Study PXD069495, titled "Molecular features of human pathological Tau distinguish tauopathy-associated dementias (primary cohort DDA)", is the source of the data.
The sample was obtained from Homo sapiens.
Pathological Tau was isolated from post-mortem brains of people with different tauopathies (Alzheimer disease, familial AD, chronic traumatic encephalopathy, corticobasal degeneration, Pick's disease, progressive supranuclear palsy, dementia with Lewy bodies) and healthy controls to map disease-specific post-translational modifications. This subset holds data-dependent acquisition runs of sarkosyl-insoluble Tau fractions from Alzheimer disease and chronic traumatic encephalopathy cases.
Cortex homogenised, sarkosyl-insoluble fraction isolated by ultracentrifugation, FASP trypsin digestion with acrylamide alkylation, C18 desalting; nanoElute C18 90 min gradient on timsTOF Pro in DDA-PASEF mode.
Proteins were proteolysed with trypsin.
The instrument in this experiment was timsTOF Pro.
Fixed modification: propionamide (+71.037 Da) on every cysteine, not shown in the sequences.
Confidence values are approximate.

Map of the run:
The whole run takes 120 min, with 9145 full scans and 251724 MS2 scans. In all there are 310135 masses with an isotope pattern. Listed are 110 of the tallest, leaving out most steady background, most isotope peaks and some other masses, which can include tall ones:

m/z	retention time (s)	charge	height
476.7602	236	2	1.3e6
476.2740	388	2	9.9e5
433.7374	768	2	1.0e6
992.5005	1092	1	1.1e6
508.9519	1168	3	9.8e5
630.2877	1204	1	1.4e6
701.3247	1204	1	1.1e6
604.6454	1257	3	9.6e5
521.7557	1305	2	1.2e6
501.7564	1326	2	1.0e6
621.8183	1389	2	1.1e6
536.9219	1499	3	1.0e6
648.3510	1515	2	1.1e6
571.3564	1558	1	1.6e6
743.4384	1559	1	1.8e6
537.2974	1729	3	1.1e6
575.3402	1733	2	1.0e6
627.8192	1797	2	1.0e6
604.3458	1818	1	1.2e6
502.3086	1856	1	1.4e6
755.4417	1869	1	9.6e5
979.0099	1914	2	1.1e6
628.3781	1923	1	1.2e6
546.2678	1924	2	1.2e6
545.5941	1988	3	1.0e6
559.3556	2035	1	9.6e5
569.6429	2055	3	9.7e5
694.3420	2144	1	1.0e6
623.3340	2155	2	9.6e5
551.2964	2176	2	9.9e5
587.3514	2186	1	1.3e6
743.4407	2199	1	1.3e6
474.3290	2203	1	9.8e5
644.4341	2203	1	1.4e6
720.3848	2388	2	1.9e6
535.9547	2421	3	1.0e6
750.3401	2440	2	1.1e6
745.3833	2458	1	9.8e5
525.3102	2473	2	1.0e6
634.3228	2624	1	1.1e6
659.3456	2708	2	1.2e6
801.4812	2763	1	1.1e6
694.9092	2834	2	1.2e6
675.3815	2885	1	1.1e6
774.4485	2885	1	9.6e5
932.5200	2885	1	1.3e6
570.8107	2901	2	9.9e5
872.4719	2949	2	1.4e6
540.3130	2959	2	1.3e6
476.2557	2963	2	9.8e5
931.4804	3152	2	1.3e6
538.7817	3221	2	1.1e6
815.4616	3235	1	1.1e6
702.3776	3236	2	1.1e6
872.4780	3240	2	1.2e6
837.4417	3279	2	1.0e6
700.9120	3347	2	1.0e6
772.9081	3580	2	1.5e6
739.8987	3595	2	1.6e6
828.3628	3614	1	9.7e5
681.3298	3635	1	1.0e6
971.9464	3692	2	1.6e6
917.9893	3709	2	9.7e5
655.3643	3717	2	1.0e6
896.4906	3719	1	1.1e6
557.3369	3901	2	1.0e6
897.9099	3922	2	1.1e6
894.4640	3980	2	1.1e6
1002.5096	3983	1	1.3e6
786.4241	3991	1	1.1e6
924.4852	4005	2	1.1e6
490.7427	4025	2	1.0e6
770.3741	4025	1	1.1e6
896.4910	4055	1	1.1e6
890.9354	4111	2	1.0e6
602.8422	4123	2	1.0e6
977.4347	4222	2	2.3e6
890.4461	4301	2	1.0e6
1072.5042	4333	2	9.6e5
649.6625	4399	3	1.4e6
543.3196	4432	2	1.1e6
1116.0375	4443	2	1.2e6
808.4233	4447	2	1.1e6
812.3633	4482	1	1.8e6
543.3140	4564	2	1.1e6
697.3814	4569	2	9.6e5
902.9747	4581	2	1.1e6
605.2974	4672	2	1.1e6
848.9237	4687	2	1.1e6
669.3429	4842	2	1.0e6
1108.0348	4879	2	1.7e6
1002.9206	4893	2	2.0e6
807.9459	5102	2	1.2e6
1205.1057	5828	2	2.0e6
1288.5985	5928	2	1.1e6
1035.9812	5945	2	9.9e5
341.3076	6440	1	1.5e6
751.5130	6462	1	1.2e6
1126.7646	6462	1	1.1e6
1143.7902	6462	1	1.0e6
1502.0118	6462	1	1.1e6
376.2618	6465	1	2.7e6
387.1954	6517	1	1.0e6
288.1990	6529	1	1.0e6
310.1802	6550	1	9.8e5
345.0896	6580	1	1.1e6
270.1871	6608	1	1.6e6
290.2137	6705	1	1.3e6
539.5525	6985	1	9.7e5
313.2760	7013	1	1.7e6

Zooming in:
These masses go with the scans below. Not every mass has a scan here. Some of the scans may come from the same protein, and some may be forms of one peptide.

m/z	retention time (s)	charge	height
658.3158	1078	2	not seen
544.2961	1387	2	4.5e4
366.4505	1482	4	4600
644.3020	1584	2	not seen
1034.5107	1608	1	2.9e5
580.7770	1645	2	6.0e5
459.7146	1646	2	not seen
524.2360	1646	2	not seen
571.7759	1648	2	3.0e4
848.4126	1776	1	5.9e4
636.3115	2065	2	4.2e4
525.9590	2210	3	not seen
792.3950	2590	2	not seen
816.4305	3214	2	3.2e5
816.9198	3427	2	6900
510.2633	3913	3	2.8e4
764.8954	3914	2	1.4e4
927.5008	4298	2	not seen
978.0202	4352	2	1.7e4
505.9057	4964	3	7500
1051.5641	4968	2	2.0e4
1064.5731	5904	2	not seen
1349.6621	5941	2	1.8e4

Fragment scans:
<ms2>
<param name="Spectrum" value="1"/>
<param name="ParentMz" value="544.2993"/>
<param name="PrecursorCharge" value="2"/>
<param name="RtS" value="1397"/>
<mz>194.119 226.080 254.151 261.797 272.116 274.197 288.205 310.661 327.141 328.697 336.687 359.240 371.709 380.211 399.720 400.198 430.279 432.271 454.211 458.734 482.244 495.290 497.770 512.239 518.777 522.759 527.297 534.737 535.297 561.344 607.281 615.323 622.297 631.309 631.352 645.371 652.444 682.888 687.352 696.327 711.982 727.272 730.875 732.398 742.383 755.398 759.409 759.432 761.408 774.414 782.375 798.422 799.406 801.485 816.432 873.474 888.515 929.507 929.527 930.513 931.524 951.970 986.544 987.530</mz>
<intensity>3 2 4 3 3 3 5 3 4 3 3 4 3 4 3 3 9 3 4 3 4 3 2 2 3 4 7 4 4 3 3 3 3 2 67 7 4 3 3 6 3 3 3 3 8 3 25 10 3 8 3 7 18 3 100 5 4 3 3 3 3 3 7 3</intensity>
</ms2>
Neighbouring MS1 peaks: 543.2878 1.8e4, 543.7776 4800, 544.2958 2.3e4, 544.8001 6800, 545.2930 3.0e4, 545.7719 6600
Proposed peptides:
- TGLGQSNAALR: 0.99
Peak labels:
288.205: y2
359.240: y3
430.279: y4
631.352: y6
759.409: y7
380.211: y7^2
816.432: y8
929.507: y9
986.544: y10
527.297: y5-17
742.383: y7-17
798.422: y8-18
799.406: y8-17
399.720: y8-18^2
254.151: b3-18
782.375: b9-18
535.297: parent-18^2

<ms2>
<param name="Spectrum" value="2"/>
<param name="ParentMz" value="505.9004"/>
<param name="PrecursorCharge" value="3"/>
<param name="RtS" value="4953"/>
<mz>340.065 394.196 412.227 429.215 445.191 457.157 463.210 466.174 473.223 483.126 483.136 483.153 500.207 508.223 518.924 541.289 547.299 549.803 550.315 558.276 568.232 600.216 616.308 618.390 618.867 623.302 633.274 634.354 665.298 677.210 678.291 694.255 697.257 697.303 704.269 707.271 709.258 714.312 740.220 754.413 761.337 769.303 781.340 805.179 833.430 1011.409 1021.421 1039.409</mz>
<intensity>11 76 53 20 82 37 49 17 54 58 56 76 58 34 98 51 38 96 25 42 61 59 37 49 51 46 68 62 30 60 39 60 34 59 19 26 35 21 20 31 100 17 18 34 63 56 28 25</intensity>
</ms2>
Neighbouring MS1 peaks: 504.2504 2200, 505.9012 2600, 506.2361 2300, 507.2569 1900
Proposed peptides: unidentified

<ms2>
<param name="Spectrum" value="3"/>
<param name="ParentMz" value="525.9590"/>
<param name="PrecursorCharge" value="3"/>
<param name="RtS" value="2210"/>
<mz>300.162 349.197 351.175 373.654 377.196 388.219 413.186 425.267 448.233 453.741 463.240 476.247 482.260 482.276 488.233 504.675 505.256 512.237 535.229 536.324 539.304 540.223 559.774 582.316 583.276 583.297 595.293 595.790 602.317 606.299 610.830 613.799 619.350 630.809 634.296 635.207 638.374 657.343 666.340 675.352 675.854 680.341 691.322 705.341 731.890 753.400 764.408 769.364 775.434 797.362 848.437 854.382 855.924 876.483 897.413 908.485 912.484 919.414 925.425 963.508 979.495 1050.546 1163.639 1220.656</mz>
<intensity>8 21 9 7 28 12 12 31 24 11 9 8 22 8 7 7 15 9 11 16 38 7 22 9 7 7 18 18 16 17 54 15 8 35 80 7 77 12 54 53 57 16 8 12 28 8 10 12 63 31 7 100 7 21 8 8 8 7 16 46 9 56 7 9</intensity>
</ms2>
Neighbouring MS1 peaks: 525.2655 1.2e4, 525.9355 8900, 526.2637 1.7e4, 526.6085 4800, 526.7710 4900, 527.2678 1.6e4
Proposed peptides:
- LLEGISSTHVNHLR: 0.99
Peak labels:
425.267: y3
539.304: y4
638.374: y5
775.434: y6
388.219: y6^2
876.483: y7
963.508: y8
482.260: y8^2
1050.546: y9
1163.639: y10
582.316: y10^2
1220.656: y11
610.830: y11^2
675.352: y12^2
731.890: y13^2
602.317: y11-17^2
666.340: y12-18^2
675.854: y12^2 M+1

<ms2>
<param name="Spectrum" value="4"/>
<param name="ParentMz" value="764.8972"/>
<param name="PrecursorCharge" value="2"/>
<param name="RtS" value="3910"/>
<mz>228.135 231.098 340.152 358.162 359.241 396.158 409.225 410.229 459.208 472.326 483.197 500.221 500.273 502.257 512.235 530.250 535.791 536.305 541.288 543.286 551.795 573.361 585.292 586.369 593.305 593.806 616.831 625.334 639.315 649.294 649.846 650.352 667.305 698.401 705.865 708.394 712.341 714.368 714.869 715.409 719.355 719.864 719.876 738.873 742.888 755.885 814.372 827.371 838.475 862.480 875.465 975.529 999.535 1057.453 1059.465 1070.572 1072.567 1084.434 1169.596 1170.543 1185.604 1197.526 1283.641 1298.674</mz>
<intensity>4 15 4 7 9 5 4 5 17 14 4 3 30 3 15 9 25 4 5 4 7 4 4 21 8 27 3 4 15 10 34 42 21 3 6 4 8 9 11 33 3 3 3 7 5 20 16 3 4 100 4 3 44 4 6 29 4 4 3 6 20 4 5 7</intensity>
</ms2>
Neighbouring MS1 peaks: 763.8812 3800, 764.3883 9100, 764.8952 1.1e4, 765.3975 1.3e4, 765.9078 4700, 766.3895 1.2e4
Proposed peptides:
- TELDAHFENLLAR: 0.99
Peak labels:
359.241: y3
472.326: y4
586.369: y5
715.409: y6
862.480: y7
999.535: y8
500.273: y8^2
1070.572: y9
535.791: y9^2
1185.604: y10
593.305: y10^2
1298.674: y11
649.846: y11^2
714.368: y12^2
231.098: b2
459.208: b4
530.250: b5
667.305: b6
814.372: b7
1057.453: b9
1170.543: b10
1283.641: b11
705.865: y12-17^2
512.235: b5-18
649.294: b6-18
755.885: parent-18^2
228.135: internal NL
340.152: internal ELD-18
358.162: internal ELD
650.352: y11^2 M+1
714.869: y12^2 M+1

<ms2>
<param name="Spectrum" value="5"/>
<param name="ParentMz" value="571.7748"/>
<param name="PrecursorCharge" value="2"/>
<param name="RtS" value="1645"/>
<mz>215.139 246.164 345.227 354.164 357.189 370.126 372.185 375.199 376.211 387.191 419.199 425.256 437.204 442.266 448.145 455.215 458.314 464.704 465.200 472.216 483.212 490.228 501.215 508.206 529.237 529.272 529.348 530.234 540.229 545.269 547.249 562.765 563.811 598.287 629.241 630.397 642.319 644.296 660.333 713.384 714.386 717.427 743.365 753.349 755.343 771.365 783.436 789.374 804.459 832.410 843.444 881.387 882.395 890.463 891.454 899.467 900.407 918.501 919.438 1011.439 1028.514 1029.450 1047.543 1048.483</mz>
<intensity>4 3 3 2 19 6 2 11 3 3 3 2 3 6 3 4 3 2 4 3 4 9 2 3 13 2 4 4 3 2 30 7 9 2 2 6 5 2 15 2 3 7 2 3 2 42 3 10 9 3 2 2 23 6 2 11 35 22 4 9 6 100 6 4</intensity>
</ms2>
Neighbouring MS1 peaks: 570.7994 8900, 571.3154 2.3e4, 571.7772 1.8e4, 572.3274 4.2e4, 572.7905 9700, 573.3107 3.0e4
Proposed peptides:
- IEEE[-18.0106]LGDEAR: 0.85
Peak labels:
375.199: y3
490.228: y4
547.249: y5
660.333: y6
771.365: y7
900.407: y8
1029.450: y9
483.212: b4
357.189: y3-18
472.216: y4-18
529.237: y5-18
642.319: y6-18
753.349: y7-18
882.395: y8-18
1011.439: y9-18
354.164: b3-18
465.200: b4-18
215.139: a2
455.215: a4
562.765: parent-18^2
370.126: internal EEE[-18.0106]

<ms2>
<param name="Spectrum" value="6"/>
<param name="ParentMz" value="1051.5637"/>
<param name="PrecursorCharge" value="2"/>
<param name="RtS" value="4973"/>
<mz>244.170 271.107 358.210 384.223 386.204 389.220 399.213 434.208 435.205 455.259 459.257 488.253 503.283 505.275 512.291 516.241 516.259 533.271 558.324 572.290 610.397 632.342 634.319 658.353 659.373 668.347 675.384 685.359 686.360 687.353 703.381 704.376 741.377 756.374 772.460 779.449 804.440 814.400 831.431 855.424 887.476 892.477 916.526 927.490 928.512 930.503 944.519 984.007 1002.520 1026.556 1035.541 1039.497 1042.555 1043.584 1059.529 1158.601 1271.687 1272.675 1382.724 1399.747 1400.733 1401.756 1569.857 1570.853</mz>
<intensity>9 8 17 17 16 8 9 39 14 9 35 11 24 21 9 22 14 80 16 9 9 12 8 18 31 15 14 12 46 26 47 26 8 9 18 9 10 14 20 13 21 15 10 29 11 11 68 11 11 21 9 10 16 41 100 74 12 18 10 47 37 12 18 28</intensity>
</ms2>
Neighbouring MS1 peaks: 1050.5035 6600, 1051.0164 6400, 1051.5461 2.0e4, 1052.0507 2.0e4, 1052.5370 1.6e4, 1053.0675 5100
Proposed peptides:
- FTANVGIQIVGDDLTVTNPK: 0.99
Peak labels:
244.170: y2
358.210: y3
459.257: y4
558.324: y5
659.373: y6
772.460: y7
887.476: y8
1002.520: y9
1059.529: y10
1158.601: y11
1271.687: y12
1399.747: y13
1569.857: y15
927.490: y18^2
434.208: b4
533.271: b5
703.381: b7
831.431: b8
944.519: b9
1043.584: b10
1382.724: y13-17
516.241: b5-17
572.290: b6-18
685.359: b7-18
686.360: b7-17
814.400: b8-17
1026.556: b10-17
505.275: a5
675.384: a7
916.526: a9
1042.555: parent-18^2
384.223: internal NVGI
386.204: internal TANV
1570.853: y15 M+1

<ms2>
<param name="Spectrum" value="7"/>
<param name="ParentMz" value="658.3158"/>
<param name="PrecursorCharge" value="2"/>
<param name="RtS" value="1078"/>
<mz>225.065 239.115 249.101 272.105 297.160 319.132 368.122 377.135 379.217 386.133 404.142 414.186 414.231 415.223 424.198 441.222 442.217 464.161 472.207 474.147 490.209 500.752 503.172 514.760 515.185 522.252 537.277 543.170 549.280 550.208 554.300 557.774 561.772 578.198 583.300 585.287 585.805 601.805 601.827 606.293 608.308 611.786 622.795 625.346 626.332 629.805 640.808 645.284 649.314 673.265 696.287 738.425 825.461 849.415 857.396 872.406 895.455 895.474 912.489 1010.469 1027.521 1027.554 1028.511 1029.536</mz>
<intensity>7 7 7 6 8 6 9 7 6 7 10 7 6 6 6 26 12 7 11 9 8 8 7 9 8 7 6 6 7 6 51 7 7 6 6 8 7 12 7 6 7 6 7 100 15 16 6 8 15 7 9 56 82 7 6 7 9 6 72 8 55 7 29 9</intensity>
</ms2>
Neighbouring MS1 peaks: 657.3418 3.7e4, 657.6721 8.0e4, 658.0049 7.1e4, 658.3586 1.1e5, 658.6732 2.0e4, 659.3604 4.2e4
Proposed peptides:
- GGSSDSSLALHER: 0.99
Peak labels:
441.222: y3
554.300: y4
625.346: y5
738.425: y6
825.461: y7
912.489: y8
1027.521: y9
557.774: y10^2
629.805: y12^2
404.142: b5
578.198: b7
424.198: y3-17
537.277: y4-17
608.308: y5-17
895.455: y8-17
386.133: b5-18
857.396: b10-18
550.208: a7
649.314: parent-18^2

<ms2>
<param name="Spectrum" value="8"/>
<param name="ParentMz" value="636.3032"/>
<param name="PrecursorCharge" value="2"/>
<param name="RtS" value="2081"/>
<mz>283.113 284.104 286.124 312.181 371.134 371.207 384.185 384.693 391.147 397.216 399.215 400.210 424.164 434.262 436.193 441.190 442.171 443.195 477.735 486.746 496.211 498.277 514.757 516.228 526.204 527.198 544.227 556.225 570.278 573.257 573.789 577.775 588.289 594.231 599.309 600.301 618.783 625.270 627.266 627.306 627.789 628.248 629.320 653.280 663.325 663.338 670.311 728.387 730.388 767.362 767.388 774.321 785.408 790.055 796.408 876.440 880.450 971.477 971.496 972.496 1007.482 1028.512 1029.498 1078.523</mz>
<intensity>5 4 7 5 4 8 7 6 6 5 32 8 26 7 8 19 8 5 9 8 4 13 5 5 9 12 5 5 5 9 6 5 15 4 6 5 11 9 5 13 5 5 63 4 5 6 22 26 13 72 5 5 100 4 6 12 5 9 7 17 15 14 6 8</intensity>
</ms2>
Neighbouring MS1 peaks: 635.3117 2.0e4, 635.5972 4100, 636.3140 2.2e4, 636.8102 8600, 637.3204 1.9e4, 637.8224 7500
Proposed peptides:
- ENGWGVMVSHR: 0.99
Peak labels:
312.181: y2
399.215: y3
498.277: y4
629.320: y5
728.387: y6
785.408: y7
971.496: y8
1028.512: y9
514.757: y9^2
774.321: b7
767.388: y7-18
384.693: y7-17^2
477.735: y8-17^2
526.204: b5-18
527.198: b5-17
625.270: b6-18
627.306: parent-18^2
627.789: parent-17^2

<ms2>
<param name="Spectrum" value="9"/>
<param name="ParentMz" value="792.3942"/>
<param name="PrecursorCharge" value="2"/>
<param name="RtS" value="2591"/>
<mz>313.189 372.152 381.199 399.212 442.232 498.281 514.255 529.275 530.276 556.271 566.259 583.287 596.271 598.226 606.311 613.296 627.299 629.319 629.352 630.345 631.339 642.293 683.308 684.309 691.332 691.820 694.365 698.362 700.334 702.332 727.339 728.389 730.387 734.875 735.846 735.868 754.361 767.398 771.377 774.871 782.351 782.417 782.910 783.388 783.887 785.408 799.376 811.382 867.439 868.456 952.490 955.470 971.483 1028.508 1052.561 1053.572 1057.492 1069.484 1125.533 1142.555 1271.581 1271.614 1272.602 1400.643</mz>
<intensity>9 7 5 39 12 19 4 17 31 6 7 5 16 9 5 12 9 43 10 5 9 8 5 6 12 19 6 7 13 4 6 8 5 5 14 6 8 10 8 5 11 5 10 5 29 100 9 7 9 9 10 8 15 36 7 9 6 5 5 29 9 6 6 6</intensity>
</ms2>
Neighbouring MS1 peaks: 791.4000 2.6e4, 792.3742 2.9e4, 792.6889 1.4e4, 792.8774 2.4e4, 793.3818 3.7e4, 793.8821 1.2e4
Relative to scan 8, the neutral mass is about 312.18 Da heavier. Recurring here: scan 8's y3, y4, y5, y6, y7, y8 and y9.
Proposed peptides:
- LAQENGWGVMVSHR: 0.99
Peak labels:
399.212: y3
498.281: y4
629.319: y5
728.389: y6
785.408: y7
971.483: y8
1028.508: y9
1142.555: y10
1271.581: y11
700.334: y12^2
735.846: y13^2
313.189: b3
442.232: b4
556.271: b5
613.296: b6
799.376: b7
955.470: b9
1272.602: b12
381.199: y3-18
767.398: y7-18
1125.533: y10-17
627.299: y11-18^2
691.332: y12-18^2
691.820: y12-17^2
727.339: y13-17^2
596.271: b6-17
782.351: b7-17
1069.484: b10-17
771.377: a7
783.388: parent-18^2
783.887: parent-17^2
372.152: internal QEN

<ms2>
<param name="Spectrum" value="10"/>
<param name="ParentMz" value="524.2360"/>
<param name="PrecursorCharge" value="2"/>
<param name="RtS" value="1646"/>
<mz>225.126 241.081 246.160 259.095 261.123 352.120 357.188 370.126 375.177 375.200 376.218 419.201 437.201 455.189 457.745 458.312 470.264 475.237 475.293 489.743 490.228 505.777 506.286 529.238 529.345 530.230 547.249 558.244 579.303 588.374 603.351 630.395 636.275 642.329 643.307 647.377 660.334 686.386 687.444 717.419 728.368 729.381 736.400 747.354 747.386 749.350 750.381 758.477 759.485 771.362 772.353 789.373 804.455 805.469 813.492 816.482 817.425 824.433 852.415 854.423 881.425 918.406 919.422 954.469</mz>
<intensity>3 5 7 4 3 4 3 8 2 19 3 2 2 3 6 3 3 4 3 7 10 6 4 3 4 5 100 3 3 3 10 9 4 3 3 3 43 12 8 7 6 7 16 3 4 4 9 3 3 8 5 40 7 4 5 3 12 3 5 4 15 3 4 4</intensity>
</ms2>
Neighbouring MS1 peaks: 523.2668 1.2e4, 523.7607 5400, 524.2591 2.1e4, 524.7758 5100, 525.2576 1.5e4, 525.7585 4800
Against scan 5, this peptide measures about 95.08 Da lighter. Recurring here: that scan's y3, y4, y5 and y6.
Proposed peptides:
- EEELGDEAR: 0.99
Peak labels:
246.160: y2
375.200: y3
490.228: y4
547.249: y5
660.334: y6
789.373: y7
259.095: b2
558.244: b5
357.188: y3-18
529.238: y5-18
530.230: y5-17
642.329: y6-18
643.307: y6-17
771.362: y7-18
772.353: y7-17
241.081: b2-18
370.126: b3-18

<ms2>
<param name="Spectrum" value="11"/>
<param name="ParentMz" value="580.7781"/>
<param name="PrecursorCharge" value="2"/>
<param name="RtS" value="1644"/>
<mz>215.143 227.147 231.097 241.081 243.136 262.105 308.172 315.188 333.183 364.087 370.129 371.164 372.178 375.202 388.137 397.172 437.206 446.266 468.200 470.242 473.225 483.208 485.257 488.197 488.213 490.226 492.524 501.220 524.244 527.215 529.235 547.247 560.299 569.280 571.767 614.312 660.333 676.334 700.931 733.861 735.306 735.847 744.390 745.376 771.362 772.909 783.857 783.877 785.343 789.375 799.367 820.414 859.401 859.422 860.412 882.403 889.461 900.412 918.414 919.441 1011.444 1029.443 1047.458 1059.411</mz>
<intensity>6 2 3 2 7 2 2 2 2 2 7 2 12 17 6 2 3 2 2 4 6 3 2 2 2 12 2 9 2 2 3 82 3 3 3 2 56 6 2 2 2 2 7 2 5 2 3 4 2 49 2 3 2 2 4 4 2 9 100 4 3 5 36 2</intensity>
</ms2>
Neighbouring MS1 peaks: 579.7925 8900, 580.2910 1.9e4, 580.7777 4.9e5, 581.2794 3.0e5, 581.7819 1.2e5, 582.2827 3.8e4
Relative to scan 5, the neutral mass is about 18.01 Da heavier. Recurring here: that scan's y3, y4, y5 and y6. Moved by the same mass: scan 5's b4 to 501.220, y7 to 789.375, y8 to 918.414, y9 to 1047.458.
Proposed peptides:
- IEEELGDEAR: 0.99
Peak labels:
375.202: y3
490.226: y4
547.247: y5
660.333: y6
789.375: y7
918.414: y8
1047.458: y9
243.136: b2
372.178: b3
501.220: b4
614.312: b5
529.235: y5-18
771.362: y7-18
900.412: y8-18
1029.443: y9-18
483.208: b4-18
473.225: a4
571.767: parent-18^2
388.137: internal EEE

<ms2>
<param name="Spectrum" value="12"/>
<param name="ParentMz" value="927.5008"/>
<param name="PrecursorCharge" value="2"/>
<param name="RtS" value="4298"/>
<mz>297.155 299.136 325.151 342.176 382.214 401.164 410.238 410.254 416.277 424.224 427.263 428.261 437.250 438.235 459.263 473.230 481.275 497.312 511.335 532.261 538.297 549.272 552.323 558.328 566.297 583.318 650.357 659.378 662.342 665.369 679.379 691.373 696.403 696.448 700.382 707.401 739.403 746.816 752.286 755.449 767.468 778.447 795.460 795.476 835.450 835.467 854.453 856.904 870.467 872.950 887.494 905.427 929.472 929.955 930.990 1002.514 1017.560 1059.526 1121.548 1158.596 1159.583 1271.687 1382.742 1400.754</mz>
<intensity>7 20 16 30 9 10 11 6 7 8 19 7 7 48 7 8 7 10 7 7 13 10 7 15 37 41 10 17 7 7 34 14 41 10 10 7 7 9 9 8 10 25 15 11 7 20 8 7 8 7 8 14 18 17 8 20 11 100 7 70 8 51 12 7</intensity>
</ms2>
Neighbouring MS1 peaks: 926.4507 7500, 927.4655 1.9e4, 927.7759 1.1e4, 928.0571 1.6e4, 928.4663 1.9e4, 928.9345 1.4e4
Relative to scan 6, this peptide measures about 248.13 Da lighter. The peaks in common include that scan's y4, y5, y6, y8, y9, y10, y11 and y12. Moved by the same mass: that scan's b8 to 583.318 (b6 here), b9 to 696.403 (b7 here), b10 to 795.476 (b8 here).
Proposed peptides:
- ANVGIQIVGDDLTVTNPK: 0.98
Peak labels:
459.263: y4
558.328: y5
659.378: y6
887.494: y8
1002.514: y9
1059.526: y10
1158.596: y11
1271.687: y12
700.382: y13^2
342.176: b4
583.318: b6
696.403: b7
795.476: b8
870.467: y8-17
1382.742: y13-17
691.373: y13-18^2
325.151: b4-17
437.250: b5-18
438.235: b5-17
566.297: b6-17
679.379: b7-17
778.447: b8-17
835.467: b9-17

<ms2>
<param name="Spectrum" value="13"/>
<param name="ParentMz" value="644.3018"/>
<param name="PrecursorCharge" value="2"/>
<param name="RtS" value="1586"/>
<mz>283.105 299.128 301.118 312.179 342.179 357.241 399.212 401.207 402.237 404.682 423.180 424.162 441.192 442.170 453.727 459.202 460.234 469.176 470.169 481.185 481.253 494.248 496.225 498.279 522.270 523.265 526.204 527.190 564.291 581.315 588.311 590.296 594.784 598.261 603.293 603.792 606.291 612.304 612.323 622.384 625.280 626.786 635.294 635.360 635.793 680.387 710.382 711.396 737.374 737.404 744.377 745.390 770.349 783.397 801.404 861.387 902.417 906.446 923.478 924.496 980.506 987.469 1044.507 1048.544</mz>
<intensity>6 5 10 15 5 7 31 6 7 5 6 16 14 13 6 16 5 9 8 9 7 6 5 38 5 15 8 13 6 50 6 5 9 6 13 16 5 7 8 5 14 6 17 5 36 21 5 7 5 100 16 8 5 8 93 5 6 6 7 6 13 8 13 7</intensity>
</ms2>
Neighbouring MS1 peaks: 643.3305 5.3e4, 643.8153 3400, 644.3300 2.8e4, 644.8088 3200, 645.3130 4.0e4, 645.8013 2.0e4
Against scan 8, this peptide measures about 16.00 Da heavier. The peaks in common include that scan's y2, y3 and y4. Moved by the same mass: that scan's y6 to 744.377, y7 to 801.404, y9 to 1044.507.
Proposed peptides:
- ENGWGVM[+15.9949]VSHR: 0.99
Peak labels:
312.179: y2
399.212: y3
498.279: y4
744.377: y6
801.404: y7
401.207: y7^2
987.469: y8
494.248: y8^2
1044.507: y9
301.118: b3
481.253: y4-17
581.315: y5-64
680.387: y6-64
737.404: y7-64
783.397: y7-18
980.506: y9-64
283.105: b3-18
469.176: b4-18
470.169: b4-17
526.204: b5-18
527.190: b5-17
625.280: b6-18
612.304: parent-64^2
635.294: parent-18^2
635.793: parent-17^2

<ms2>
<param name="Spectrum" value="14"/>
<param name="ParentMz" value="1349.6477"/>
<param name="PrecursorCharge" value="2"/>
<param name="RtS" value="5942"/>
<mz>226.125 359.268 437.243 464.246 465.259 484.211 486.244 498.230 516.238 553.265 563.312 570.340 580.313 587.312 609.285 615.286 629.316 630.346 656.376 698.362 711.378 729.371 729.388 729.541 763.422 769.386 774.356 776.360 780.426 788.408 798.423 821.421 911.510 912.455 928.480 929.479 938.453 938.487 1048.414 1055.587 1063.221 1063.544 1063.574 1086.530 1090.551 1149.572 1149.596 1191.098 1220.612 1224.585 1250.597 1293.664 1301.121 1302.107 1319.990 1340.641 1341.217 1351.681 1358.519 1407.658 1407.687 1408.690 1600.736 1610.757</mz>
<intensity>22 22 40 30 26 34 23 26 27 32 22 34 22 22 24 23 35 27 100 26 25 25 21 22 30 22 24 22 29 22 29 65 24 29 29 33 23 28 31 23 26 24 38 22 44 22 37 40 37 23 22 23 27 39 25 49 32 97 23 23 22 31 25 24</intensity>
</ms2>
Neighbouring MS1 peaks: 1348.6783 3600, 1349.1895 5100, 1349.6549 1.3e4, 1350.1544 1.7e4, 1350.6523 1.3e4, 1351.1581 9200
Proposed peptides:
- VTN[+0.9840]GELLAQYMADAASELGPTTPYGK: 0.35
Peak labels:
464.246: y4
1149.572: y11
1220.612: y12
615.286: b6
1090.551: b10
1407.658: b13
484.211: b5-18
1340.641: parent-18^2

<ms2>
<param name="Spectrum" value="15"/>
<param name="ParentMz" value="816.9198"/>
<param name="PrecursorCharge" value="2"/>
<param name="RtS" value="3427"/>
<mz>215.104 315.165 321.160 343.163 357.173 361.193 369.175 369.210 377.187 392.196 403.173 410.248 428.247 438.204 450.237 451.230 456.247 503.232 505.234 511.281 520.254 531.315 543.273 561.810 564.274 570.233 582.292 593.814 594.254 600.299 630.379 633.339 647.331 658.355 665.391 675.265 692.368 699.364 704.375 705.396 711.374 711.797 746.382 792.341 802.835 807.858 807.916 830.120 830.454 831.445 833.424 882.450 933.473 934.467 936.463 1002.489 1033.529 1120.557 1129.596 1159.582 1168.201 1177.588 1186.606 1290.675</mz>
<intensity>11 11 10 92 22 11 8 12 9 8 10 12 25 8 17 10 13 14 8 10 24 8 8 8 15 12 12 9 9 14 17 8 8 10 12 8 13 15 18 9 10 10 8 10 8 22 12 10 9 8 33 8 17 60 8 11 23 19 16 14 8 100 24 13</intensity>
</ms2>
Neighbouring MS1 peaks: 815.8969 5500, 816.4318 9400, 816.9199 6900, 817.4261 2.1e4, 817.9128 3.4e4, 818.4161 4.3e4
Proposed peptides:
- VN[+0.9840]QIGSVTEAIQACK: 0.98
Peak labels:
321.160: y2
392.196: y3
520.254: y4
633.339: y5
704.375: y6
833.424: y7
934.467: y8
1033.529: y9
1120.557: y10
1177.588: y11
1290.675: y12
215.104: b2
343.163: b3
456.247: b4
600.299: b6
699.364: b7
503.232: y4-17
1159.582: y11-18
582.292: b6-18
315.165: a3
428.247: a4
807.916: parent-18^2

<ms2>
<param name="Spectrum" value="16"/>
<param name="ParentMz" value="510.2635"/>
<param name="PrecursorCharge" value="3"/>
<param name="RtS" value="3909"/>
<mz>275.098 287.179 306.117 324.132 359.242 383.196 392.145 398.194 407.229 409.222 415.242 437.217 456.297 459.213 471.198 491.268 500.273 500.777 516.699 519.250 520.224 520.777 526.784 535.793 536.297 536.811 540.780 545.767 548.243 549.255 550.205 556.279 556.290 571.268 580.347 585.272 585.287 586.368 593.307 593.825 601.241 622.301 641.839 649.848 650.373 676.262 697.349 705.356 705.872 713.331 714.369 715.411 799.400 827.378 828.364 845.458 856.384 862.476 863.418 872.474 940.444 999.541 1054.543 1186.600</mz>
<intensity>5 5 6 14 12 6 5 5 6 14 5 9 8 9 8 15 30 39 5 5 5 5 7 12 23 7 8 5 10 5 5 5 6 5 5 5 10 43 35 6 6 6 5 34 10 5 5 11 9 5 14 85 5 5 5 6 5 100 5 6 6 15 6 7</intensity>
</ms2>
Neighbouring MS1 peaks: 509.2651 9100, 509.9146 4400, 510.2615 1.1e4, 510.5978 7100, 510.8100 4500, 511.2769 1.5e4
The same neutral mass as scan 4, in a different charge state and at about the same time. The peaks in common include scan 4's y6, y7, y8, y8^2, y9^2, y10^2, y11^2 and y12^2.
Proposed peptides:
- TELDAHFENLLAR: 0.99
Peak labels:
359.242: y3
586.368: y5
715.411: y6
862.476: y7
999.541: y8
500.273: y8^2
535.793: y9^2
593.307: y10^2
649.848: y11^2
714.369: y12^2
459.213: b4
845.458: y7-17
491.268: y8-18^2
526.784: y9-18^2
705.356: y12-18^2
520.224: b9-18^2
324.132: internal DAH
437.217: internal LDAH
471.198: internal DAHF

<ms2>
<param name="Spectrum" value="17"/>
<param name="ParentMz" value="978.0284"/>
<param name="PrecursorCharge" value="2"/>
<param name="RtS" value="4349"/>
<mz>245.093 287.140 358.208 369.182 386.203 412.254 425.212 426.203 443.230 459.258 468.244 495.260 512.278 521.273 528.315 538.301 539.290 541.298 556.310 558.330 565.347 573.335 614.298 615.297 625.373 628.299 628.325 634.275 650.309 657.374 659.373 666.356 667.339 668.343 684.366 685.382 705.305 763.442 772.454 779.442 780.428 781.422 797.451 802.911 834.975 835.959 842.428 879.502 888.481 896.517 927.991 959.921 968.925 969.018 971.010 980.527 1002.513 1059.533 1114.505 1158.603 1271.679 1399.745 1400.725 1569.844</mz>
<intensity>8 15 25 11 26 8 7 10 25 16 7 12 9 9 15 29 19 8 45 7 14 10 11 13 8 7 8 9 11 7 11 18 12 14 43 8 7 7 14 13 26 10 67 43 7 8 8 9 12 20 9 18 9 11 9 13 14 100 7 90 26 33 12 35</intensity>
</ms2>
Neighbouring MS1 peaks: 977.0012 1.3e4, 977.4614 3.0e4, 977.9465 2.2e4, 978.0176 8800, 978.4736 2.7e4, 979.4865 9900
Compared with scan 12, this peptide measures about 101.06 Da heavier. Shared peaks include that scan's y4, y5, y6, y9, y10, y11 and y12. Shifted by that mass: scan 12's b4 to 443.230 (b5 here), b6 to 684.366 (b7 here), b7 to 797.451 (b8 here), b8 to 896.517 (b9 here).
Proposed peptides:
- TANVGIQIVGDDLTVTNPK: 0.99
Peak labels:
358.208: y3
459.258: y4
558.330: y5
659.373: y6
772.454: y7
1002.513: y9
1059.533: y10
1158.603: y11
1271.679: y12
1399.745: y13
1569.844: y15
834.975: y16^2
287.140: b3
386.203: b4
443.230: b5
556.310: b6
684.366: b7
797.451: b8
896.517: b9
541.298: y5-17
521.273: y10-18^2
369.182: b4-17
425.212: b5-18
426.203: b5-17
538.301: b6-18
539.290: b6-17
666.356: b7-18
667.339: b7-17
779.442: b8-18
780.428: b8-17
879.502: b9-17
528.315: a6
969.018: parent-18^2
412.254: internal GIQI

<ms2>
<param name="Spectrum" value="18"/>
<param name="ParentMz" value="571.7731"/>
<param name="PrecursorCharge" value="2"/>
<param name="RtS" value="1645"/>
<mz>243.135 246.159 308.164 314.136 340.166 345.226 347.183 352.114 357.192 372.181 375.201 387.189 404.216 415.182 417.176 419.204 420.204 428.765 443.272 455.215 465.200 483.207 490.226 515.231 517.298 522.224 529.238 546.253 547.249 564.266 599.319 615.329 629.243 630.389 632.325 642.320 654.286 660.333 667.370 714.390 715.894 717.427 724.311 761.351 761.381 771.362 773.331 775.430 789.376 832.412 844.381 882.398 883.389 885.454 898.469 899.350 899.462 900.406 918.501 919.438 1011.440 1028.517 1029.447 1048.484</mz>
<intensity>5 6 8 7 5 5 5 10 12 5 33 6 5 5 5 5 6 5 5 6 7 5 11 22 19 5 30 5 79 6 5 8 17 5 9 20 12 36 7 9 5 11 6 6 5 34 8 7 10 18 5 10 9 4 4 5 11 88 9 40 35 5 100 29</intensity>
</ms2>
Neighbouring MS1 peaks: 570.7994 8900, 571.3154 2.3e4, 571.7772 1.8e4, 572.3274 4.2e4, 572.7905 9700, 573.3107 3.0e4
The same precursor as scan 5 and at about the same time. Recurring here: scan 5's b4, y3, y4, y5, y6, y7, y8 and y9.
Proposed peptides:
- IEEE[-18.0106]LGDEAR: 0.70
- IEE[-18.0106]ELGDEAR: 0.20
These differ only in where the modification sits.
Peak labels (first sequence):
246.159: y2
375.201: y3
490.226: y4
547.249: y5
660.333: y6
771.362: y7
900.406: y8
1029.447: y9
515.231: y9^2
243.135: b2
372.181: b3
483.207: b4
357.192: y3-18
529.238: y5-18
642.320: y6-18
882.398: y8-18
883.389: y8-17
1011.440: y9-18
465.200: b4-18
455.215: a4
415.182: internal LGDE

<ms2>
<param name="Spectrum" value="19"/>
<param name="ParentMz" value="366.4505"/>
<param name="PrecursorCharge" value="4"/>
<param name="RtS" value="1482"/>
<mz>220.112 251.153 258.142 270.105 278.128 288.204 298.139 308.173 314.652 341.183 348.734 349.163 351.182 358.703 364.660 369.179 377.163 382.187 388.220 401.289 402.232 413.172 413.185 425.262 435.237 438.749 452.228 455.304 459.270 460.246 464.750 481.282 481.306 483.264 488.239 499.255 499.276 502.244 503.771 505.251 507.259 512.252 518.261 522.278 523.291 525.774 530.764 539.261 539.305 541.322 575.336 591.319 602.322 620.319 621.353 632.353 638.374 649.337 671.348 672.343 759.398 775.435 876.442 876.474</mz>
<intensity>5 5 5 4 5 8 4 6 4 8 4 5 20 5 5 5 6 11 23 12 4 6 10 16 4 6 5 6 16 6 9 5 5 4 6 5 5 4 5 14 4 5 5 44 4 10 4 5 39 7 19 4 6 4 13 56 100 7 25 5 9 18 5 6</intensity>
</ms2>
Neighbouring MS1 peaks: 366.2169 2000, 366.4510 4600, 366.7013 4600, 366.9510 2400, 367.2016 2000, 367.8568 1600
Relative to scan 3, this peptide measures about 113.08 Da lighter. Recurring here: that scan's y3, y4, y5, y6, y6^2 and y7. Shifted by that mass, divided by the ion's charge: scan 3's y10^2 to 525.774 (y9^2 here).
Proposed peptides:
- LEGISSTHVNHLR: 0.99
Peak labels:
288.204: y2
425.262: y3
539.305: y4
638.374: y5
775.435: y6
388.220: y6^2
876.474: y7
438.749: y7^2
525.774: y9^2
522.278: y4-17
621.353: y5-17
602.322: y11-17^2
251.153: internal HL
452.228: internal THVN
488.239: internal HVNH

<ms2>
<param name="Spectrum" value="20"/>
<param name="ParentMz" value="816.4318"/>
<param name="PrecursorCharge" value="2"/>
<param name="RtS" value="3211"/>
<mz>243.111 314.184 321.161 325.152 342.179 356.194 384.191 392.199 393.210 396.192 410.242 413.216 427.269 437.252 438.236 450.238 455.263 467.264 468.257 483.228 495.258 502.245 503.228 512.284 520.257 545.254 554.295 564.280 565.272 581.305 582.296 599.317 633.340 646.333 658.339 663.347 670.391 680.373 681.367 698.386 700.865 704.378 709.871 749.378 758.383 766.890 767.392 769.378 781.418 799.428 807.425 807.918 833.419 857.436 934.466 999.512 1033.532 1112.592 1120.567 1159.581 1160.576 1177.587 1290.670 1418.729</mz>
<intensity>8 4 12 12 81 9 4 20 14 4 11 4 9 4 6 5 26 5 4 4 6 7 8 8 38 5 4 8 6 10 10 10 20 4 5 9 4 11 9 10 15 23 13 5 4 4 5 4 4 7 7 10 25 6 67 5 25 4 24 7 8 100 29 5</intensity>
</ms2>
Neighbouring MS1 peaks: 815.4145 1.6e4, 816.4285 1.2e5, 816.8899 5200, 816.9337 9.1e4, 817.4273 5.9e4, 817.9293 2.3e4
Relative to scan 15, this peptide measures about 0.98 Da lighter. Shared peaks include scan 15's y5, y6, y7, y8, y9, y10, y11 and y12. Moved by the same mass: that scan's b3 to 342.179, b4 to 455.263, b6 to 599.317, b7 to 698.386.
Proposed peptides:
- VNQIGSVTEAIQACK: 0.99
Peak labels:
321.161: y2
392.199: y3
520.257: y4
633.340: y5
704.378: y6
833.419: y7
934.466: y8
1033.532: y9
1120.567: y10
1177.587: y11
1290.670: y12
1418.729: y13
709.871: y13^2
766.890: y14^2
342.179: b3
455.263: b4
512.284: b5
599.317: b6
698.386: b7
799.428: b8
999.512: b10
1112.592: b11
502.245: y4-18
503.228: y4-17
1159.581: y11-18
1160.576: y11-17
700.865: y13-18^2
758.383: y14-17^2
325.152: b3-17
437.252: b4-18
438.236: b4-17
495.258: b5-17
581.305: b6-18
582.296: b6-17
680.373: b7-18
681.367: b7-17
781.418: b8-18
314.184: a3
427.269: a4
670.391: a7
807.425: parent-18^2
807.918: parent-17^2
243.111: internal NQ
356.194: internal NQI
413.216: internal NQIG
767.392: y14^2 M+1

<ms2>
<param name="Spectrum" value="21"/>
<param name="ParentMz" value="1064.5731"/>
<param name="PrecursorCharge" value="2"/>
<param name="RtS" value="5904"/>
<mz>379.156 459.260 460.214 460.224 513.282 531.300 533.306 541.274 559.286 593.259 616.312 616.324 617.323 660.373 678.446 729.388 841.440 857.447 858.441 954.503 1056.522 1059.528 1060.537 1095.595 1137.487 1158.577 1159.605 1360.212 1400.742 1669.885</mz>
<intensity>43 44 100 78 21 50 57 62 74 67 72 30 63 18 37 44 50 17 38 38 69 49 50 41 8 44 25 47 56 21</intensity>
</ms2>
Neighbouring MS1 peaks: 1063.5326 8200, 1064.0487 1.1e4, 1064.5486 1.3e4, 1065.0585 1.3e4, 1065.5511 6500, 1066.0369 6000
Proposed peptides:
- [+26.0157]-FTANVGIQIVGDDLTVTNPK: 0.40
Peak labels:
459.260: y4
1059.528: y10
1158.577: y11
460.224: b4
559.286: b5
616.312: b6
729.388: b7
857.447: b8
1669.885: b16
541.274: b5-18
1060.537: y10 M+1

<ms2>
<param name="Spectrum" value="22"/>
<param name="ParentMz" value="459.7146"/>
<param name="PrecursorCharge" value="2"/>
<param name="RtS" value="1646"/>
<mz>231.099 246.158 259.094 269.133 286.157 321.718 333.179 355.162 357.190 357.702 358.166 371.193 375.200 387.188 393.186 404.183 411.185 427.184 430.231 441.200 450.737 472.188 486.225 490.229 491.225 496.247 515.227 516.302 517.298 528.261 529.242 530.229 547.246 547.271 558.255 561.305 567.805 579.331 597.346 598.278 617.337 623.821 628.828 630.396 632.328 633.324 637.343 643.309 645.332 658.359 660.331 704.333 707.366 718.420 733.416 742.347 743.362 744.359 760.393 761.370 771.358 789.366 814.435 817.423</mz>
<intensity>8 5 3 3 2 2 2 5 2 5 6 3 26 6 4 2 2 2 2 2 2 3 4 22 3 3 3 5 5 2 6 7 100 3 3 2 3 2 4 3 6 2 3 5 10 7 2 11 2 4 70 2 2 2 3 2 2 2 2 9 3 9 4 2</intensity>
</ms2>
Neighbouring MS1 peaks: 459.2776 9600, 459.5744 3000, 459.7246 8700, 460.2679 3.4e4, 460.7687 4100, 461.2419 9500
Relative to scan 10, this peptide measures about 129.04 Da lighter. Shared peaks include scan 10's b2, y2, y3, y4, y5, y6 and y7.
Proposed peptides:
- EELGDEAR: 0.99
Peak labels:
246.158: y2
375.200: y3
490.229: y4
547.246: y5
660.331: y6
789.366: y7
259.094: b2
357.190: y3-18
358.166: y3-17
529.242: y5-18
530.229: y5-17
643.309: y6-17
771.358: y7-18
411.185: b4-18
231.099: a2

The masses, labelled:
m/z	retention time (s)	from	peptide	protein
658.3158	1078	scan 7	GGSSDSSLALHER	GOLGA3
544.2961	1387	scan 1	TGLGQSNAALR	GOLGA3
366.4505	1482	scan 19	LEGISSTHVNHLR	SH3GLB2
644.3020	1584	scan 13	ENGWGVM[+15.9949]VSHR	ENO2
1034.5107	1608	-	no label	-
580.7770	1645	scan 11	IEEELGDEAR	ENO2
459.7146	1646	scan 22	EELGDEAR	ENO2
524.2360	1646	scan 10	EEELGDEAR	ENO2
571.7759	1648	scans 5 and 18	IEEE[-18.0106]LGDEAR	ENO2
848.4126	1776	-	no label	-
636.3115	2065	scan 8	ENGWGVMVSHR	ENO2
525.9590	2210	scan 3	LLEGISSTHVNHLR	SH3GLB2
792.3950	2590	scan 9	LAQENGWGVMVSHR	ENO2
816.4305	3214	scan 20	VNQIGSVTEAIQACK	ENO2
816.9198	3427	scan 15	VN[+0.9840]QIGSVTEAIQACK	ENO2
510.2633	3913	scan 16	TELDAHFENLLAR	SH3GLB2
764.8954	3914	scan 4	TELDAHFENLLAR	SH3GLB2
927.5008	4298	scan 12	ANVGIQIVGDDLTVTNPK	ENO2
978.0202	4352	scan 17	TANVGIQIVGDDLTVTNPK	ENO2
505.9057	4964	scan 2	no label	-
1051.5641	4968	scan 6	FTANVGIQIVGDDLTVTNPK	ENO2
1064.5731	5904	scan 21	[+26.0157]-FTANVGIQIVGDDLTVTNPK (only a guess)	ENO2, if the peptide is right
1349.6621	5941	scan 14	VTN[+0.9840]GELLAQYMADAASELGPTTPYGK (only a guess)	SH3GLB2, if the peptide is right

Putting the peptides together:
- Scans 1 and 7: 2 peptides of Golgin subfamily A member 3 (GOLGA3, Q08378). These scans cover residues 1031-1043 and 1122-1132 of its 1498 residues.
- Scans 3, 4, 16 and 19: 3 peptides of Endophilin-B2 (SH3GLB2, Q9NR46). These scans cover residues 33-45 and 238-251 of its 395 residues. Scan 14 may belong here too.
- Scans 5, 6, 8, 9, 10, 11, 12, 13, 15, 17, 18, 20 and 22: 9 peptides of Gamma-enolase (ENO2, P09104). These scans cover residues 307-326, 344-372 and 413-422 of its 434 residues. Scan 21 may belong here too.